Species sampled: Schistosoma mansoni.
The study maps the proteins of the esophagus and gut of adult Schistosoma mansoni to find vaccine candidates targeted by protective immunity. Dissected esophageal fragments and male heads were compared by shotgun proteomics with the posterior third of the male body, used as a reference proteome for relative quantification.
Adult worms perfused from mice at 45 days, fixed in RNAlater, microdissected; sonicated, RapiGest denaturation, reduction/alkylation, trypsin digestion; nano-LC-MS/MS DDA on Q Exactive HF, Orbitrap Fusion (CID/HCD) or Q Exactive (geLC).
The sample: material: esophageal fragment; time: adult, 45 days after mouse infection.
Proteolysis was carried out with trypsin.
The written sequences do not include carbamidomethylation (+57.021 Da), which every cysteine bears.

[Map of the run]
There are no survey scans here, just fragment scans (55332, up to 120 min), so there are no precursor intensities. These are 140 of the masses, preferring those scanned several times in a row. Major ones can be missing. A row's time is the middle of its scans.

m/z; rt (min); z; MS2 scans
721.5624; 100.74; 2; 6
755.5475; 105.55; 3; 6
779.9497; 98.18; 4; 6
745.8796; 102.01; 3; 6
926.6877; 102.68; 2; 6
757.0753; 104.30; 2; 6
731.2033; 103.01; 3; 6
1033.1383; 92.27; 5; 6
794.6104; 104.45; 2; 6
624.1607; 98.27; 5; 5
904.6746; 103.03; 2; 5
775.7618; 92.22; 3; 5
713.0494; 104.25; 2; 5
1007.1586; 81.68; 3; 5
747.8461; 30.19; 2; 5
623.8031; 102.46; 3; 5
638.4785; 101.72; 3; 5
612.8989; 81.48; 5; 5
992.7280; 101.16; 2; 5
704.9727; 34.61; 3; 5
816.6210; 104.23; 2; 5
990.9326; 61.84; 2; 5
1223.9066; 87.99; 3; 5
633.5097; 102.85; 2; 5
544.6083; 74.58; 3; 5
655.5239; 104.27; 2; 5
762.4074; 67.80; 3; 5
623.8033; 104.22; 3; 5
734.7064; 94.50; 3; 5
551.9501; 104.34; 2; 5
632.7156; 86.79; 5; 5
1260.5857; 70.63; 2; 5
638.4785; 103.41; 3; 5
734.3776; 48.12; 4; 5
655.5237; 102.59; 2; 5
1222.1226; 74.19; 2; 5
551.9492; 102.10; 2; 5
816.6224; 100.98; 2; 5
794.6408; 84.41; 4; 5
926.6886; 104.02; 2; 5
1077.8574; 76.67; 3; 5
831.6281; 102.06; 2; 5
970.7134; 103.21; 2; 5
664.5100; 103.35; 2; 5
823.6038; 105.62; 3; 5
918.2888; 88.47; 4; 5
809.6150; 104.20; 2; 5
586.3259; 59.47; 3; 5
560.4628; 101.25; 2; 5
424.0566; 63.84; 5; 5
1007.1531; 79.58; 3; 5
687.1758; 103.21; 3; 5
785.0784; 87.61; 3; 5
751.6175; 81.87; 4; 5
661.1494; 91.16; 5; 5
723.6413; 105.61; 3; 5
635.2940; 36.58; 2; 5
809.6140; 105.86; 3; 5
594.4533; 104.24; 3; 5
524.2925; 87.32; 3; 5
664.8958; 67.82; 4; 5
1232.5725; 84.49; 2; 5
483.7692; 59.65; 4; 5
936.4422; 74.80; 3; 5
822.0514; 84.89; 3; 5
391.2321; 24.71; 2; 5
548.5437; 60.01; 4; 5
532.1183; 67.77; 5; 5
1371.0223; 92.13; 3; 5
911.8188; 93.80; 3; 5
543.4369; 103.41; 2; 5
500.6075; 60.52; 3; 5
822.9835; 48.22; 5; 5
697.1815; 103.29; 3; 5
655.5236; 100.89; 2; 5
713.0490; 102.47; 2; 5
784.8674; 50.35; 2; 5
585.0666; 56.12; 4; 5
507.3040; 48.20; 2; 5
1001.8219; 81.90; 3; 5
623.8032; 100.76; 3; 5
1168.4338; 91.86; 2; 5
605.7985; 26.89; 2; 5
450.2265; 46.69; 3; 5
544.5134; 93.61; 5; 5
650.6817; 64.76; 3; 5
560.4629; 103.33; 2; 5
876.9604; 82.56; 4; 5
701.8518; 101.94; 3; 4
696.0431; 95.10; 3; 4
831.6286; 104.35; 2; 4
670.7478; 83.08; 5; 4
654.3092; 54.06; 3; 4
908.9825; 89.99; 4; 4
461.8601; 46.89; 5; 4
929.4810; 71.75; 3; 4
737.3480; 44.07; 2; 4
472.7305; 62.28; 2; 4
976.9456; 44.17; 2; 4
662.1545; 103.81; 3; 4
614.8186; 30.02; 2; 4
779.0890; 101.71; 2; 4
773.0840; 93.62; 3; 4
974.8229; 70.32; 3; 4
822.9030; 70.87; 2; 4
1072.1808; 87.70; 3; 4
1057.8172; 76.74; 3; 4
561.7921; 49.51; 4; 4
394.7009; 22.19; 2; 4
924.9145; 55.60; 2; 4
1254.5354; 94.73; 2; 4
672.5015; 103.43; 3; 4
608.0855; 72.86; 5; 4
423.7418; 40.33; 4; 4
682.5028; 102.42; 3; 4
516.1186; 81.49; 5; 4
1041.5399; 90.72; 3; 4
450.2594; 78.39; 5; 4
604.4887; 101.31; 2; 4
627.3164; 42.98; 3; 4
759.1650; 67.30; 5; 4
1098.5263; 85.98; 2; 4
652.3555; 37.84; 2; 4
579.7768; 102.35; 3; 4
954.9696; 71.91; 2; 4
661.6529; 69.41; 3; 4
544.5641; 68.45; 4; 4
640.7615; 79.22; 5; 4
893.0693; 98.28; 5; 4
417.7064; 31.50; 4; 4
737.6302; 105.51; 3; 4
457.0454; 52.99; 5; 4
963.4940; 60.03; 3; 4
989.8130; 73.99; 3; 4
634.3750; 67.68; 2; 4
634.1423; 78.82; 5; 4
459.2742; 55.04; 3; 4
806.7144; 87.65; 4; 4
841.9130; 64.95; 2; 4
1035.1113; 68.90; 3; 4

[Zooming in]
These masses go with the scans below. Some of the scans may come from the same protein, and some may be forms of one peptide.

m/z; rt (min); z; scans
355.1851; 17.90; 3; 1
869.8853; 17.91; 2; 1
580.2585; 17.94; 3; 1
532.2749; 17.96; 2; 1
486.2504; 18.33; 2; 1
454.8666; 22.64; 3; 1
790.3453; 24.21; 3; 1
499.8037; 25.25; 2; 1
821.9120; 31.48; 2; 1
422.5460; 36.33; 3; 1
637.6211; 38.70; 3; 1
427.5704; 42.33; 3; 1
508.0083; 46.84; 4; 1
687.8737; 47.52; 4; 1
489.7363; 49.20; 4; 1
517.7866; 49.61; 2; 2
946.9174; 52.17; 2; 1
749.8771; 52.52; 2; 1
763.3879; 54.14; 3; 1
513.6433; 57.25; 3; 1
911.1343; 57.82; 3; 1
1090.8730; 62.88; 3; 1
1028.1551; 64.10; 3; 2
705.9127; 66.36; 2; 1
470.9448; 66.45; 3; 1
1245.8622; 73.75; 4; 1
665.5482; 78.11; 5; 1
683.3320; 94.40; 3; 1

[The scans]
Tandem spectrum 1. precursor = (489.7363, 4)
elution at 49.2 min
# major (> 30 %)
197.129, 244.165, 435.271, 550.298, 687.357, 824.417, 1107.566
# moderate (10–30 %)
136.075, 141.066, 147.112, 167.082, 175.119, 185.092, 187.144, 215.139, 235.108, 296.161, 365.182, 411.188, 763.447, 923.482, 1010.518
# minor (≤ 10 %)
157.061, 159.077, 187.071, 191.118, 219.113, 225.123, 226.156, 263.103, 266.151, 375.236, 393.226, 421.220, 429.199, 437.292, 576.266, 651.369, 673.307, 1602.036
Annotated peaks:
mz,ion
175.119,y1 +R
435.271,y3 +FL
550.298,y4 +D
687.357,y5 +H
824.417,y6 +H
923.482,y7 +V
1010.518,y8 +S
1107.566,y9 +P
429.199,b4
576.266,b5 +F
225.123,b2-H2O
296.161,b3-H2O
411.188,b4-H2O
215.139,a2
141.066,internal AS-H2O
159.077,internal AS
167.082,internal PS-H2O
185.092,internal PS
187.071,internal AD
191.118,internal FA-CO
219.113,internal FA
235.108,internal DF-CO
263.103,internal DF
421.220,internal PSVH
673.307,internal PSVHHD
What it could be:
1) ELADFASDPSVHHDFLR, probability 0.99
Source protein: Fragile X related 2, frx2 (A0A3Q0KCP9)

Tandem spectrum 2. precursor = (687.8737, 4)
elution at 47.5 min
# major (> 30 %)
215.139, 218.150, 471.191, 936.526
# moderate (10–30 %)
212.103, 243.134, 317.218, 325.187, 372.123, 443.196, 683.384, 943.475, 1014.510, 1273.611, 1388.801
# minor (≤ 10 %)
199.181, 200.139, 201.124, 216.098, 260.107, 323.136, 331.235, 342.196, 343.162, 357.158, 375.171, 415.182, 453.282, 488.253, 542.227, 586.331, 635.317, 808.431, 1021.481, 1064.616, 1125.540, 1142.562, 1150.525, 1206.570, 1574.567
Annotated peaks:
mz,ion
586.331,y5
683.384,y6 +P
342.196,y6++
936.526,y9 +PGV
1064.616,y10 +K
1388.801,y13 +PNL
215.139,b2 +LT
375.171,b3 +C
488.253,b4 +L
357.158,b3-H2O
201.124,internal LS
212.103,internal PN
216.098,internal SQ
243.134,internal LE
325.187,internal PNL
453.282,internal PNLK
What it could be:
1) LTCLSQSQLSLEPNLKPGVPGERPK, probability 0.90
Source protein: Putative eukaryotic translation initiation factor 4b/4h (G4VM15)

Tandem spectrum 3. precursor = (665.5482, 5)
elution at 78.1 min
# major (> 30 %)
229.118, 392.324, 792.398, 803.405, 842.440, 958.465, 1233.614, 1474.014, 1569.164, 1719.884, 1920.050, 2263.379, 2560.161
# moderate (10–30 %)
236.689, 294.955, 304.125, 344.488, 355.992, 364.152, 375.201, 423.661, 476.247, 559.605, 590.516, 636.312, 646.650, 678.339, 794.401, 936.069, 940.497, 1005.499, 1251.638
Annotated peaks: no ion series assigned
What it could be: not identified

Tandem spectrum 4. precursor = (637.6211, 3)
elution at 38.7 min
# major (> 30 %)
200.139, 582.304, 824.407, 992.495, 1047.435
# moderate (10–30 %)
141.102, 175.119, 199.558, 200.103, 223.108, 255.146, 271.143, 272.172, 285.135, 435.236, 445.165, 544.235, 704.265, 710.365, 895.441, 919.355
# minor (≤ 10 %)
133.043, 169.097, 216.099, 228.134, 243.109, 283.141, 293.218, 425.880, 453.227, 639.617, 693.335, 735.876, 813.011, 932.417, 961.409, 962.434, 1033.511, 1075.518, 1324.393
Annotated peaks:
mz,ion
175.119,y1 +R
272.172,y2 +P
435.236,y3 +Y
582.304,y4 +F
710.365,y5 +Q
824.407,y6 +N
895.441,y7 +A
992.495,y8 +P
285.135,b2 +FH
445.165,b3 +C
544.235,b4 +V
704.265,b5 +C
919.355,b7 +SQ
255.146,y2-NH3
283.141,y4-NH3++
693.335,y5-NH3
141.102,internal PA-CO
169.097,internal PA
216.099,internal SQ
243.109,internal NQ
133.043,immonium C(cam)
What it could be:
1) FHCVCSQPANQFYPR, probability 0.99
Source protein: 28S ribosomal protein S28, mitochondrial (A0A3Q0KQD1)

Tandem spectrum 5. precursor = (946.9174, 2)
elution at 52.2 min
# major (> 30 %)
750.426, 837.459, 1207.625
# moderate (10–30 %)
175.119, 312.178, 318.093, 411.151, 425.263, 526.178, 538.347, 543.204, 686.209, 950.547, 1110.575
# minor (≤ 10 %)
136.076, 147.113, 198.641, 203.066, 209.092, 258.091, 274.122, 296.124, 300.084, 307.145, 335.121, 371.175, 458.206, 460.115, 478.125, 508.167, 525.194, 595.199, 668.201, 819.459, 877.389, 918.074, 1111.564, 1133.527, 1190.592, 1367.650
Annotated peaks:
mz,ion
175.119,y1 +R
312.178,y2 +H
425.263,y3 +I
538.347,y4 +I
750.426,y6 +PD
837.459,y7 +S
950.547,y8 +L
1110.575,y9 +C
1207.625,y10 +P
1367.650,y11 +C
209.092,b2 +(pyro)-QP
296.124,b3 +S
411.151,b4 +D
526.178,b5 +D
686.209,b6 +C
1190.592,y10-NH3
508.167,b5-H2O
668.201,b6-H2O
203.066,internal SD
258.091,internal CP
274.122,internal CL
300.084,internal SDD-H2O
318.093,internal SDD
371.175,internal PCL
458.206,internal PCLS
478.125,internal SDDC
What it could be:
1) (pyro)-QPSDDCPCLSPDIIHR, probability 0.99
Source protein: Fragile X related 2, frx2 (A0A3Q0KCP9)

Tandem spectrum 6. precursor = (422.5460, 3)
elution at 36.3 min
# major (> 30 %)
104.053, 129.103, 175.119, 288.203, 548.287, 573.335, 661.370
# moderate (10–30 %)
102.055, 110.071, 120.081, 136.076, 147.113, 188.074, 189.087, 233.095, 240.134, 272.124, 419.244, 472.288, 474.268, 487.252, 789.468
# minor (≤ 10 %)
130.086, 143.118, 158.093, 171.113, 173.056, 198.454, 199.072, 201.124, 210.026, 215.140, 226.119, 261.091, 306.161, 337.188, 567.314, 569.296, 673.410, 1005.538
Annotated peaks:
mz,ion
175.119,y1 +R
306.161,y2 +M
419.244,y3 +L
548.287,y4 +E
661.370,y5 +L
789.468,y6 +K
1005.538,y8 +SE
261.091,b2 +ME
158.093,y1-NH3
233.095,a2
102.055,immonium E
104.053,immonium M
What it could be:
1) MESEKLELMR, probability 0.99
Source protein: Fragile X related 2, frx2 (A0A3Q0KCP9)

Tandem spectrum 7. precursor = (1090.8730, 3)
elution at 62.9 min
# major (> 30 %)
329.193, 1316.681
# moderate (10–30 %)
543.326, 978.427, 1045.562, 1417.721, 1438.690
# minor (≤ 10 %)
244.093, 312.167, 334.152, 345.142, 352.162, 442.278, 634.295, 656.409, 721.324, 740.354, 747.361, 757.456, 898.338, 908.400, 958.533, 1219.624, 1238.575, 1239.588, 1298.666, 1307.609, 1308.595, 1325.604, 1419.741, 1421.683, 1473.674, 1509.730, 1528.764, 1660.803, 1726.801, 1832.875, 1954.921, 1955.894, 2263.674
Annotated peaks:
mz,ion
329.193,y3 +PGR
442.278,y4 +L
543.326,y5 +T
656.409,y6 +I
757.456,y7 +T
958.533,y9 +SN
1045.562,y10 +S
1219.624,y12 +SS
1316.681,y13 +P
1417.721,y14 +T
1660.803,y16 +DQ
1832.875,y18 +AT
1528.764,y30++
352.162,b3 +DVH
634.295,b6 +PGQ
721.324,b7 +S
978.427,b10 +GEA
1238.575,b12 +LF
1325.604,b13 +S
1438.690,b14 +I
1509.730,b15 +A
1954.921,b19
312.167,y3-NH3
1298.666,y13-H2O
334.152,b3-H2O
1307.609,b13-H2O
1308.595,b13-NH3
1421.683,b14-NH3
244.093,internal DQ
345.142,internal TDQ
What it could be:
1) DVHPGQSGEALFSIATDQTPSSSSNTITLPGR, probability 0.99
Source protein: Fragile X related 2, frx2 (A0A3Q0KCP9)

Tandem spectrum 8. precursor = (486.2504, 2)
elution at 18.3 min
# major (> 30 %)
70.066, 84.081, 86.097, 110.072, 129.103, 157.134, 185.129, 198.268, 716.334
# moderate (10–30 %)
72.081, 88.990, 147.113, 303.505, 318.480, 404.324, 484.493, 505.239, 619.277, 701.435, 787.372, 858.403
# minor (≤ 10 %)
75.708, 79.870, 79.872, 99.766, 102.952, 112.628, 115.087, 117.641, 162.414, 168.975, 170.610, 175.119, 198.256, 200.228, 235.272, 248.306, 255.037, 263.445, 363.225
Annotated peaks:
mz,ion
175.119,y1 +R
505.239,y4 +NSE
619.277,y5 +N
716.334,y6 +P
787.372,y7 +A
858.403,y8 +A
185.129,b2 +IA
157.134,a2
70.066,immonium P
86.097,immonium L/I
What it could be:
1) IAAPNNSER, probability 0.99
Source protein: Putative eukaryotic translation initiation factor 4b/4h (G4VM15)

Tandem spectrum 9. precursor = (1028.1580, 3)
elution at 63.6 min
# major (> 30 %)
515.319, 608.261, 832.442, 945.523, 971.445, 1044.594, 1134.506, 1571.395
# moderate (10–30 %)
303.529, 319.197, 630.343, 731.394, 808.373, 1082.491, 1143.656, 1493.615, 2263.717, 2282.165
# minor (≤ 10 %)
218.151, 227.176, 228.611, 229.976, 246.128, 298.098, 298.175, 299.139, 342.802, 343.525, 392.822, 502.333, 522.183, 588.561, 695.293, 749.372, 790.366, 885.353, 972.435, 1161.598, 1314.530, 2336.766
Annotated peaks:
mz,ion
218.151,y2 +AK
319.197,y3 +T
515.319,y5 +PV
630.343,y6 +D
731.394,y7 +T
832.442,y8 +T
945.523,y9 +L
1044.594,y10 +V
1143.656,y11 +V
298.098,b2 +HC
608.261,b6
695.293,b7 +S
808.373,b8 +L
971.445,b9 +Y
1134.506,b10 +Y
790.366,b8-H2O
298.175,internal PVT
522.183,internal YDNE
What it could be:
1) HCGGPVSLYYDNESSCLVVLTTDPVTAK, probability 0.99
Source protein: Fragile X related 2, frx2 (A0A3Q0KCP9)

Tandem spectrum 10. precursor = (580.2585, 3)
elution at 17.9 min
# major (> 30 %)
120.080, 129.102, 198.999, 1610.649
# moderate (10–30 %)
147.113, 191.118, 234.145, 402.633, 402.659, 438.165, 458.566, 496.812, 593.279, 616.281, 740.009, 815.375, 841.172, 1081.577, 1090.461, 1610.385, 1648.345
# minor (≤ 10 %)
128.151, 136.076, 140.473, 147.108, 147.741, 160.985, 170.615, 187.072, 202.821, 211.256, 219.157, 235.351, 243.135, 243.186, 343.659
Annotated peaks:
mz,ion
147.113,y1 +K
234.145,y2 +S
593.279,y5 +TEE
1610.649,y15
129.102,y1-H2O
What it could be:
1) KNDSVEGEDATTEESK, probability 0.90
Source protein: Lupus la ribonucleoprotein, putative (C4QIH2)

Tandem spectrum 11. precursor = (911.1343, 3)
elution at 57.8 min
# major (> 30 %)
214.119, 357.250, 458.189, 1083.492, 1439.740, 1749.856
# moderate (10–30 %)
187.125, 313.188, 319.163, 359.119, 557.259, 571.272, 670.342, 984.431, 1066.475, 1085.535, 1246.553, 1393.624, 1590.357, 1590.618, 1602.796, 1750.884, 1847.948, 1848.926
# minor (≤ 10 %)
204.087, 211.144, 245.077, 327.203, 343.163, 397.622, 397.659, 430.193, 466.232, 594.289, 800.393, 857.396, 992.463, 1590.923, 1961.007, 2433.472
Annotated peaks:
mz,ion
357.250,y3 +PIK
1085.535,y9
1439.740,y12 +PEK
1602.796,y13 +Y
1749.856,y14 +F
1848.926,y15 +V
214.119,b2 +NV
313.188,b3 +V
557.259,b5 +DE
211.144,internal PI
245.077,internal DE
327.203,internal NVI
343.163,internal ENV
359.119,internal DEN
458.189,internal VDEN
What it could be:
1) NVVDENVIVFYPEKNEEEQVPIK, probability 0.90
Source protein: Fragile X related 2, frx2 (A0A3Q0KCP9)

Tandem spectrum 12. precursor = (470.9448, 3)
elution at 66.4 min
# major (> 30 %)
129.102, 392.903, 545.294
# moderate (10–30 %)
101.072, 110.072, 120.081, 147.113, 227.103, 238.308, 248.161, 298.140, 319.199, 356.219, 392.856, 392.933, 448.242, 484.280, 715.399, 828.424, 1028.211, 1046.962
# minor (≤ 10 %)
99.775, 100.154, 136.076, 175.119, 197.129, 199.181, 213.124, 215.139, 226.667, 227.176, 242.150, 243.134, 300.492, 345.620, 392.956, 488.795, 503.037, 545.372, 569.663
Annotated peaks:
mz,ion
147.113,y1 +K
248.161,y2 +T
319.199,y3 +A
448.242,y4 +E
545.294,y5 +P
715.399,y7 +GL
242.150,b3 +GAL
484.280,b5 +LE
129.102,y1-H2O
101.072,a2
298.140,internal PEA
356.219,internal LLE
What it could be:
1) GALLEIVGLPEATK, probability 0.99
Source protein: Lupus la ribonucleoprotein, putative (C4QIH2)

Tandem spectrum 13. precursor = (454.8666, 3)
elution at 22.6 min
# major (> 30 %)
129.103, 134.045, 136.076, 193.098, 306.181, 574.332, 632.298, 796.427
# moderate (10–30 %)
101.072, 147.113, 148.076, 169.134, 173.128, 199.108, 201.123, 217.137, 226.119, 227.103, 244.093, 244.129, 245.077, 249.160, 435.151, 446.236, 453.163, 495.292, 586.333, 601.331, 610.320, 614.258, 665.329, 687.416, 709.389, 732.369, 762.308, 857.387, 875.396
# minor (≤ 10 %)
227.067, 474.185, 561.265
Annotated peaks:
mz,ion
134.045,y1 +D
244.129,b2 +DK
474.185,b4 +DD
762.308,b6 +CK
875.396,b7 +L
244.093,y2-H2O
245.077,y2-NH3
226.119,b2-H2O
227.103,b2-NH3
857.387,b7-H2O
101.072,immonium Q
What it could be:
1) DKDDCKLPEQD, probability 0.99
Source protein: Sulfhydryl oxidase (A0A3Q0KJX9)
Further peaks fit a co-eluting peptide: LSVDYGKK [z=2] - y1 147.113, b2 201.123, y4 495.292, y5 610.320, y6 709.389, y7 796.427

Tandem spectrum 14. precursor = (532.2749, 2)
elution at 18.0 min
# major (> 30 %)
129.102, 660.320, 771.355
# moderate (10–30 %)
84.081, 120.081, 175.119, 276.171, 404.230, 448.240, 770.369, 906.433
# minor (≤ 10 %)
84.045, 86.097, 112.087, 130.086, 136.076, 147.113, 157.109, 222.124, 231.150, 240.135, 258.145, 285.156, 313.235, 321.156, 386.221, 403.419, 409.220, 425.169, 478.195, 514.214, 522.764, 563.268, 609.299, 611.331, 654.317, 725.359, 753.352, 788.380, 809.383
Annotated peaks:
mz,ion
147.113,y1 +K
448.240,y4 +TAE
563.268,y5 +D
660.320,y6 +P
276.171,b2 +FK
404.230,b3 +Q
129.102,y1-H2O
130.086,y1-NH3
258.145,y2-H2O
386.221,b3-H2O
514.214,internal PDTAE
84.045,immonium E-H2O
84.081,immonium K-NH3
120.081,immonium F
What it could be:
1) FKQPDTAEK, probability 0.99
Source protein: Lupus la ribonucleoprotein, putative (C4QIH2)

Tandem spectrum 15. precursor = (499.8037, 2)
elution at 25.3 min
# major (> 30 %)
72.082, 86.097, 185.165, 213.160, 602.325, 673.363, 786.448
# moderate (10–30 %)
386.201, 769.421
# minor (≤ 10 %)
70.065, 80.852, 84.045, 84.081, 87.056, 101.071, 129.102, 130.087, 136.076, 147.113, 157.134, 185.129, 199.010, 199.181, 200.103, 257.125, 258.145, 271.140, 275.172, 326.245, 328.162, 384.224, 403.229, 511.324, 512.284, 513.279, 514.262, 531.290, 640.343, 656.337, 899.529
Annotated peaks:
mz,ion
147.113,y1 +K
275.172,y2 +Q
403.229,y3 +Q
531.290,y4 +Q
602.325,y5 +A
673.363,y6 +A
786.448,y7 +L
899.529,y8 +I
213.160,b2 +VI
326.245,b3 +L
129.102,y1-H2O
130.087,y1-NH3
258.145,y2-NH3
386.201,y3-NH3
513.279,y4-H2O
514.262,y4-NH3
656.337,y6-NH3
769.421,y7-NH3
185.165,a2
157.134,internal LA-CO
185.129,internal LA
200.103,internal AQ
257.125,internal QQ
271.140,internal AAQ
328.162,internal AQQ
384.224,internal LAAQ
72.082,immonium V
84.045,immonium Q-NH3
84.081,immonium K-NH3
86.097,immonium L/I
101.071,immonium Q
What it could be:
1) VILAAQQQK, probability 0.99
Source protein: Lupus la ribonucleoprotein, putative (C4QIH2)

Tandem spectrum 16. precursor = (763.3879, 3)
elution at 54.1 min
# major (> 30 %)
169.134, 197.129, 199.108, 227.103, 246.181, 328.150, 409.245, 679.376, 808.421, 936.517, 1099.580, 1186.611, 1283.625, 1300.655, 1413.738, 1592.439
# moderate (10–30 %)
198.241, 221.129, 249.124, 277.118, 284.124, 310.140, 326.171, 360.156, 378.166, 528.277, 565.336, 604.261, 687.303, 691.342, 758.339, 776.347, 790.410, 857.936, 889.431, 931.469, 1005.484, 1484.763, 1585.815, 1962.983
Annotated peaks:
mz,ion
246.181,y2 +VK
409.245,y3 +Y
565.336,y5 +GV
679.376,y6 +N
808.421,y7 +E
936.517,y8 +K
1099.580,y9 +Y
1186.611,y10 +S
1300.655,y11 +N
1413.738,y12 +L
1484.763,y13 +A
1585.815,y14 +T
857.936,y15++ +E
931.469,y16++ +F
1962.983,y17 +T
197.129,b2 +VP
326.171,b3 +E
790.410,y7-H2O
1283.625,y11-NH3
169.134,a2
199.108,internal PE-CO
221.129,internal TF-CO
227.103,internal PE
249.124,internal TF
277.118,internal FE
310.140,internal PET-H2O
328.150,internal PET
360.156,internal ETF-H2O
378.166,internal ETF
604.261,internal PETFE
What it could be:
1) VPETFETALNSYKENGVYVK, probability 0.99
Source protein: Lupus la ribonucleoprotein, putative (C4QIH2)

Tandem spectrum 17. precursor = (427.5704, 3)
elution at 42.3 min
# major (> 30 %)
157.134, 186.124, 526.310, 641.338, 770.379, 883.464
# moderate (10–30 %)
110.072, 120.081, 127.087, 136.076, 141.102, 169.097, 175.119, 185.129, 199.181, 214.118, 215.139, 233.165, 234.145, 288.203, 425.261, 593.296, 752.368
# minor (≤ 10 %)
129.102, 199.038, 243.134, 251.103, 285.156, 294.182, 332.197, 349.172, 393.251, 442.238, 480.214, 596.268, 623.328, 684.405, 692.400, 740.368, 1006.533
Annotated peaks:
mz,ion
175.119,y1 +R
288.203,y2 +L
425.261,y3 +H
526.310,y4 +T
641.338,y5 +D
770.379,y6 +E
883.464,y7 +L
442.238,y7++
214.118,b2 +NV
285.156,b3 +A
752.368,y6-H2O
186.124,a2
157.134,internal AL-CO
185.129,internal AL
215.139,internal LE-CO
243.134,internal LE
110.072,immonium H
What it could be:
1) NVALLEDTHLR, probability 0.99
Source protein: Fragile X related 2, frx2 (A0A3Q0KCP9)

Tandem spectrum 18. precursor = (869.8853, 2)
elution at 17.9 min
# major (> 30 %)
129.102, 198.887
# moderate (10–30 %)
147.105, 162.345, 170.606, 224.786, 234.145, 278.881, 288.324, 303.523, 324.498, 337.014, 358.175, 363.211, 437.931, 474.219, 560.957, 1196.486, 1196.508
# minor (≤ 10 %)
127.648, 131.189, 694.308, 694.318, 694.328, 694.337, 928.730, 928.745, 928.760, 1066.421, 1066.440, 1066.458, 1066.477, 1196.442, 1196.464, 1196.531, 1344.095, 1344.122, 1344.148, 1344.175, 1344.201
Annotated peaks:
mz,ion
234.145,y2 +SK
694.328,y6
1066.458,y10
358.175,b3 +KND
129.102,y1-H2O
474.219,y4-H2O
What it could be:
1) KNDSVEGEDATTEESK, probability 0.90
Source protein: Lupus la ribonucleoprotein, putative (C4QIH2)

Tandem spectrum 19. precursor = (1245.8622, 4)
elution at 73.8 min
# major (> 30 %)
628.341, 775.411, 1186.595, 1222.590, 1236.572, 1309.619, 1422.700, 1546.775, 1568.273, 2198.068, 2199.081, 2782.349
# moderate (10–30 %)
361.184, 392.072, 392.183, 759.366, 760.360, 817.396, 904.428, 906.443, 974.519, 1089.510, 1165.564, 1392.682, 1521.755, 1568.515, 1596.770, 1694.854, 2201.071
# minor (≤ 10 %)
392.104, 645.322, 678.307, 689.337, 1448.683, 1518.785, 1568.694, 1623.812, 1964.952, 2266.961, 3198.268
Annotated peaks: no ion series assigned
What it could be: none found

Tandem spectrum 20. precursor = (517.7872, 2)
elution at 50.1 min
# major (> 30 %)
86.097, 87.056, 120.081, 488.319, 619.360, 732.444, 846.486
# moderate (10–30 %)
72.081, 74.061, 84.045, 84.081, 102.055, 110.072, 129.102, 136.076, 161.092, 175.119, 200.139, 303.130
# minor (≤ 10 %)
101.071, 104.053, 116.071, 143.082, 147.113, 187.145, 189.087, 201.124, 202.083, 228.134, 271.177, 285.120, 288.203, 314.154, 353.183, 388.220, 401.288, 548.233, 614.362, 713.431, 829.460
Annotated peaks:
mz,ion
175.119,y1 +R
288.203,y2 +I
401.288,y3 +I
488.319,y4 +S
619.360,y5 +M
732.444,y6 +I
846.486,y7 +N
189.087,b2 +TS
303.130,b3 +N
271.177,y2-NH3
829.460,y7-NH3
285.120,b3-H2O
74.061,a1
161.092,a2
200.139,internal NI-CO
201.124,internal SI
202.083,internal SN
228.134,internal NI
86.097,immonium L/I
87.056,immonium N
104.053,immonium M
What it could be:
1) TSNIMSIIR, probability 0.99
Source protein: Fragile X related 2, frx2 (A0A3Q0KCP9)

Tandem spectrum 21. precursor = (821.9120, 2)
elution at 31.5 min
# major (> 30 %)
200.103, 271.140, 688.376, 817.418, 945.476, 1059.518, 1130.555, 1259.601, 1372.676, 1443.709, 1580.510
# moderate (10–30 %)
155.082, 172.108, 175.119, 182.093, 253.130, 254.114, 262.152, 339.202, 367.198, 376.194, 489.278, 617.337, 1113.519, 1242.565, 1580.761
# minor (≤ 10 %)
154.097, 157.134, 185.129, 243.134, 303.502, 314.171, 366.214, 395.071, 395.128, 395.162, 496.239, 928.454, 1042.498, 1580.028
Annotated peaks:
mz,ion
175.119,y1 +R
262.152,y2 +S
376.194,y3 +N
489.278,y4 +L
617.337,y5 +Q
688.376,y6 +A
817.418,y7 +E
945.476,y8 +Q
1059.518,y9 +N
1130.555,y10 +A
1259.601,y11 +E
1372.676,y12 +L
1443.709,y13 +A
200.103,b2 +QA
271.140,b3 +A
928.454,y8-NH3
1042.498,y9-NH3
1113.519,y10-NH3
1242.565,y11-NH3
182.093,b2-H2O
253.130,b3-H2O
254.114,b3-NH3
366.214,b4-H2O
367.198,b4-NH3
496.239,b5-NH3
172.108,a2
157.134,internal AL-CO
185.129,internal AL
243.134,internal LE
314.171,internal ALE
What it could be:
1) QAALEANQEAQLNSR, probability 0.99
Source protein: Lupus la ribonucleoprotein, putative (C4QIH2)

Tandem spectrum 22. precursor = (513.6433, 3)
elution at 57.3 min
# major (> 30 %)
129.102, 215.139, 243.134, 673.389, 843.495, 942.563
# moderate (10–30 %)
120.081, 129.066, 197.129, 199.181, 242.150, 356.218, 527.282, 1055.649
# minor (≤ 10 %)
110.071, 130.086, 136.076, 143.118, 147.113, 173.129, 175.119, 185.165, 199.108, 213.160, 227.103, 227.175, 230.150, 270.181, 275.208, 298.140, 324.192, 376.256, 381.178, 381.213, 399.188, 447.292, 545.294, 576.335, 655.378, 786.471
Against scan 12, the neutral mass is about 128.10 Da heavier. The peaks in common include that scan's b3 and y1. Shifted by that mass: scan 12's y2 to 376.256 (y3 here), y3 to 447.292 (y4 here), y4 to 576.335 (y5 here), y5 to 673.389 (y6 here), y7 to 843.495 (y8 here).
Annotated peaks:
mz,ion
147.113,y1 +K
275.208,y2 +K
376.256,y3 +T
447.292,y4 +A
576.335,y5 +E
673.389,y6 +P
786.471,y7 +L
843.495,y8 +G
942.563,y9 +V
1055.649,y10 +I
129.066,b2 +GA
242.150,b3 +L
129.102,y1-H2O
130.086,y1-NH3
655.378,y6-H2O
185.165,internal IV-CO
199.108,internal PE-CO
199.181,internal LL-CO
213.160,internal IV
215.139,internal LE-CO
227.103,internal PE
227.175,internal LL
230.150,internal TK
243.134,internal LE
270.181,internal IVG
298.140,internal PEA
356.218,internal LLE
399.188,internal PEAT
527.282,internal PEATK
What it could be:
1) GALLEIVGLPEATKK, probability 0.99
Source protein: Lupus la ribonucleoprotein, putative (C4QIH2)

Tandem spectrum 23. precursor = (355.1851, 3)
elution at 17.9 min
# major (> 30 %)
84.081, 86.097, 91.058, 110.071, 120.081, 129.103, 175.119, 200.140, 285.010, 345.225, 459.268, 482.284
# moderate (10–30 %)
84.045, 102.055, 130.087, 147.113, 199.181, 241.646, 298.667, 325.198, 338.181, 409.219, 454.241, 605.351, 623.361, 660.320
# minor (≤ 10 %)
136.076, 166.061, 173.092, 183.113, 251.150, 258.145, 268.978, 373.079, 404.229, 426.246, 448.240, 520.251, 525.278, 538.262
The same neutral mass as scan 14, at another charge and at about the same time. Recurring here: that scan's b3, y1, y4 and y6.
Annotated peaks:
mz,ion
147.113,y1 +K
448.240,y4 +TAE
660.320,y6 +PD
404.229,b3 +FKQ
129.103,y1-H2O
130.087,y1-NH3
258.145,y2-H2O
84.045,immonium E-H2O
84.081,immonium K-NH3
102.055,immonium E
120.081,immonium F
What it could be:
1) FKQPDTAEK, probability 0.90
Source protein: Lupus la ribonucleoprotein, putative (C4QIH2)

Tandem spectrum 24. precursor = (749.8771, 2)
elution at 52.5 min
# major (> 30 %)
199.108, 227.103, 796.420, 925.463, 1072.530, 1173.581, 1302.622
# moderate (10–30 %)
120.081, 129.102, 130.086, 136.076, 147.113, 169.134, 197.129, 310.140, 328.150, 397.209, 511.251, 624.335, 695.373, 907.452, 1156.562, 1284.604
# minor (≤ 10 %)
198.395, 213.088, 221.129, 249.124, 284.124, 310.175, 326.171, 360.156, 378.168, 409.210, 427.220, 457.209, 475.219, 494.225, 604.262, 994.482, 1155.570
Compared with scan 16, this peptide measures about 789.40 Da lighter. Recurring here: scan 16's b2 and b3. Shifted by that mass: that scan's y8 to 147.113 (y1 here), y9 to 310.175 (y2 here), y10 to 397.209 (y3 here), y11 to 511.251 (y4 here), y12 to 624.335 (y5 here).
Annotated peaks:
mz,ion
147.113,y1 +K
310.175,y2 +Y
397.209,y3 +S
511.251,y4 +N
624.335,y5 +L
695.373,y6 +A
796.420,y7 +T
925.463,y8 +E
1072.530,y9 +F
1173.581,y10 +T
1302.622,y11 +E
197.129,b2 +VP
326.171,b3 +E
427.220,b4 +T
129.102,y1-H2O
130.086,y1-NH3
494.225,y4-NH3
907.452,y8-H2O
1155.570,y10-H2O
1156.562,y10-NH3
1284.604,y11-H2O
409.210,b4-H2O
169.134,a2
199.108,internal PE-CO
221.129,internal TF-CO
227.103,internal PE
249.124,internal TF
310.140,internal PET-H2O
328.150,internal PET
360.156,internal ETF-H2O
378.168,internal ETF
475.219,internal PETF
604.262,internal PETFE
120.081,immonium F
136.076,immonium Y
What it could be:
1) VPETFETALNSYK, probability 0.99
Source protein: Lupus la ribonucleoprotein, putative (C4QIH2)

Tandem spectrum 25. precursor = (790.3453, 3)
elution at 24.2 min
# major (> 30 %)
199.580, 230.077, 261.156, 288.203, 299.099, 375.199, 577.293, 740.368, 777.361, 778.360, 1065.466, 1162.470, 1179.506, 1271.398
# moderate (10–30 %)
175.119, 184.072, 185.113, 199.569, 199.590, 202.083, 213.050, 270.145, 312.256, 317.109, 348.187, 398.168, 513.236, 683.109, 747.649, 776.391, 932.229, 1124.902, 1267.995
Annotated peaks:
mz,ion
261.156,y3 +GGK
375.199,y4 +N
230.077,b2 +ND
317.109,b3 +S
213.050,b2-NH3
299.099,b3-H2O
398.168,b4-H2O
202.083,a2
What it could be:
1) NDSVEGEDATTEESKESSVNGGK, probability 0.60
Source protein: Lupus la ribonucleoprotein, putative (C4QIH2), if the peptide is right

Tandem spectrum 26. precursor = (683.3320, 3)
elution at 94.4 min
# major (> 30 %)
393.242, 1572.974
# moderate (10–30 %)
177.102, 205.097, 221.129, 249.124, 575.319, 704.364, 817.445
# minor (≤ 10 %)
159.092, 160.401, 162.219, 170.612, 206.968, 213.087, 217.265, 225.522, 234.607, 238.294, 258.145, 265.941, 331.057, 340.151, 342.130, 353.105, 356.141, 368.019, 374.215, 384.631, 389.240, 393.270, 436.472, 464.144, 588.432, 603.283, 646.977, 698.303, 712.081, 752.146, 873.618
Annotated peaks:
mz,ion
389.240,y3 +LEK
575.319,y4 +W
704.364,y5 +E
817.445,y6 +I
205.097,b2 +GF
258.145,y2-H2O
177.102,a2
342.130,internal PDE
698.303,internal PDEQLD
159.092,immonium W
What it could be:
1) GFSPDEQLDEIIEWLEK, probability 0.90
Source protein: Lupus la ribonucleoprotein, putative (C4QIH2)

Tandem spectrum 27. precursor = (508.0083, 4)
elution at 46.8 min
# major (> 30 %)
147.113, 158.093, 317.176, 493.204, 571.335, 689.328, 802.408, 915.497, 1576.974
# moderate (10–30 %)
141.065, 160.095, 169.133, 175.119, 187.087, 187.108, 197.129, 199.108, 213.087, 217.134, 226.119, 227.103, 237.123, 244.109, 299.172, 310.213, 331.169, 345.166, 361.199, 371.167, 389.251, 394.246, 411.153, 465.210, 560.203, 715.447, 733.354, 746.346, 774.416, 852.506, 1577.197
Annotated peaks:
mz,ion
147.113,y1 +K
389.251,y3 +NK
715.447,y6 +NLV
852.506,y7 +H
299.172,b3 +NAL
158.093,a2
What it could be:
1) NALSGWLCM(ox)QHNLVNKK, probability 0.90
Source protein: Sulfhydryl oxidase (A0A3Q0KJX9)

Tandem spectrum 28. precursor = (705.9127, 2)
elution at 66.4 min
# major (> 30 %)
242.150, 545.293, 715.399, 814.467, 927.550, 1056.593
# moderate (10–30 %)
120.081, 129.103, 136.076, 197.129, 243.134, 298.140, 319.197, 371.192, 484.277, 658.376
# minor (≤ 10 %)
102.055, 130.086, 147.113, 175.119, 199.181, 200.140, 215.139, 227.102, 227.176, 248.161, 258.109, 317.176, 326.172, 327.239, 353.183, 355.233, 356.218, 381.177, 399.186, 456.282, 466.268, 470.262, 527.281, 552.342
Same neutral mass as scan 12, in a different charge state and at about the same time. The peaks in common include that scan's b3, b5, y1, y2, y3, y5 and y7.
Annotated peaks:
mz,ion
147.113,y1 +K
248.161,y2 +T
319.197,y3 +A
545.293,y5 +PE
658.376,y6 +L
715.399,y7 +G
814.467,y8 +V
927.550,y9 +I
1056.593,y10 +E
242.150,b3 +GAL
355.233,b4 +L
484.277,b5 +E
129.103,y1-H2O
130.086,y1-NH3
527.281,y5-H2O
466.268,b5-H2O
327.239,a4
456.282,a5
199.181,internal LL-CO
215.139,internal LE-CO
227.102,internal PE
227.176,internal LL
243.134,internal LE
298.140,internal PEA
356.218,internal LLE
399.186,internal PEAT
102.055,immonium E
What it could be:
1) GALLEIVGLPEATK, probability 0.99
Source protein: Lupus la ribonucleoprotein, putative (C4QIH2)

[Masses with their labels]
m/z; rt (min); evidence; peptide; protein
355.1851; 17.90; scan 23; FKQPDTAEK; Lupus la ribonucleoprotein, putative (C4QIH2)
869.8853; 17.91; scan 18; KNDSVEGEDATTEESK; Lupus la ribonucleoprotein, putative (C4QIH2)
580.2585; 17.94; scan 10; KNDSVEGEDATTEESK; Lupus la ribonucleoprotein, putative (C4QIH2)
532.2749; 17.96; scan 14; FKQPDTAEK; Lupus la ribonucleoprotein, putative (C4QIH2)
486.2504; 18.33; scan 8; IAAPNNSER; Putative eukaryotic translation initiation factor 4b/4h (G4VM15)
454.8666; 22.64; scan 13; DKDDCKLPEQD; Sulfhydryl oxidase (A0A3Q0KJX9)
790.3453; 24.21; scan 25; NDSVEGEDATTEESKESSVNGGK (uncertain); Lupus la ribonucleoprotein, putative (C4QIH2), if the peptide is right
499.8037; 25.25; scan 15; VILAAQQQK; Lupus la ribonucleoprotein, putative (C4QIH2)
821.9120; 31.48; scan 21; QAALEANQEAQLNSR; Lupus la ribonucleoprotein, putative (C4QIH2)
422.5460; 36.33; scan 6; MESEKLELMR; Fragile X related 2, frx2 (A0A3Q0KCP9)
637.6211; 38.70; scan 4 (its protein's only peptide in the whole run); FHCVCSQPANQFYPR; 28S ribosomal protein S28, mitochondrial (A0A3Q0KQD1) (rests on one peptide)
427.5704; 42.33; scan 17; NVALLEDTHLR; Fragile X related 2, frx2 (A0A3Q0KCP9)
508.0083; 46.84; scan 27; NALSGWLCM(ox)QHNLVNKK; Sulfhydryl oxidase (A0A3Q0KJX9)
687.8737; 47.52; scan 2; LTCLSQSQLSLEPNLKPGVPGERPK; Putative eukaryotic translation initiation factor 4b/4h (G4VM15)
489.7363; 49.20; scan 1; ELADFASDPSVHHDFLR; Fragile X related 2, frx2 (A0A3Q0KCP9)
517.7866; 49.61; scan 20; TSNIMSIIR; Fragile X related 2, frx2 (A0A3Q0KCP9)
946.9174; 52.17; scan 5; (pyro)-QPSDDCPCLSPDIIHR; Fragile X related 2, frx2 (A0A3Q0KCP9)
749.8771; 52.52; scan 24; VPETFETALNSYK; Lupus la ribonucleoprotein, putative (C4QIH2)
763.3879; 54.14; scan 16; VPETFETALNSYKENGVYVK; Lupus la ribonucleoprotein, putative (C4QIH2)
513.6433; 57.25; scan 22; GALLEIVGLPEATKK; Lupus la ribonucleoprotein, putative (C4QIH2)
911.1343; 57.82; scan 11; NVVDENVIVFYPEKNEEEQVPIK; Fragile X related 2, frx2 (A0A3Q0KCP9)
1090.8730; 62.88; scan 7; DVHPGQSGEALFSIATDQTPSSSSNTITLPGR; Fragile X related 2, frx2 (A0A3Q0KCP9)
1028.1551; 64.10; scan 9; HCGGPVSLYYDNESSCLVVLTTDPVTAK; Fragile X related 2, frx2 (A0A3Q0KCP9)
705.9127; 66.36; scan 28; GALLEIVGLPEATK; Lupus la ribonucleoprotein, putative (C4QIH2)
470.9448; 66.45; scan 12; GALLEIVGLPEATK; Lupus la ribonucleoprotein, putative (C4QIH2)
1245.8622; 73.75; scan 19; unlabelled; -
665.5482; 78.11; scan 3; unlabelled; -
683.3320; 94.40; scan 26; GFSPDEQLDEIIEWLEK; Lupus la ribonucleoprotein, putative (C4QIH2)

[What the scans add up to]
- Scans 1, 5, 6, 7, 9, 11, 17 and 20: 8 peptides of Fragile X related 2, frx2 (A0A3Q0KCP9). These scans cover residues 20-42, 53-84, 161-176, 184-239, 386-394 and 490-499 of its 777 residues.
- Scans 2 and 8: 2 peptides of Putative eukaryotic translation initiation factor 4b/4h (G4VM15). These scans cover residues 147-155 and 214-238 of its 293 residues.
- Scans 10, 12, 14, 15, 16, 18, 21, 22, 23, 24, 26 and 28: 9 peptides of Lupus la ribonucleoprotein, putative (C4QIH2). These scans cover residues 89-125, 202-216, 220-249, 297-305 and 342-350 of its 372 residues. Scan 25 may belong here too.
- Scans 13 and 27: 2 peptides of Sulfhydryl oxidase (A0A3Q0KJX9). These scans cover residues 121-137 and 158-168 of its 168 residues.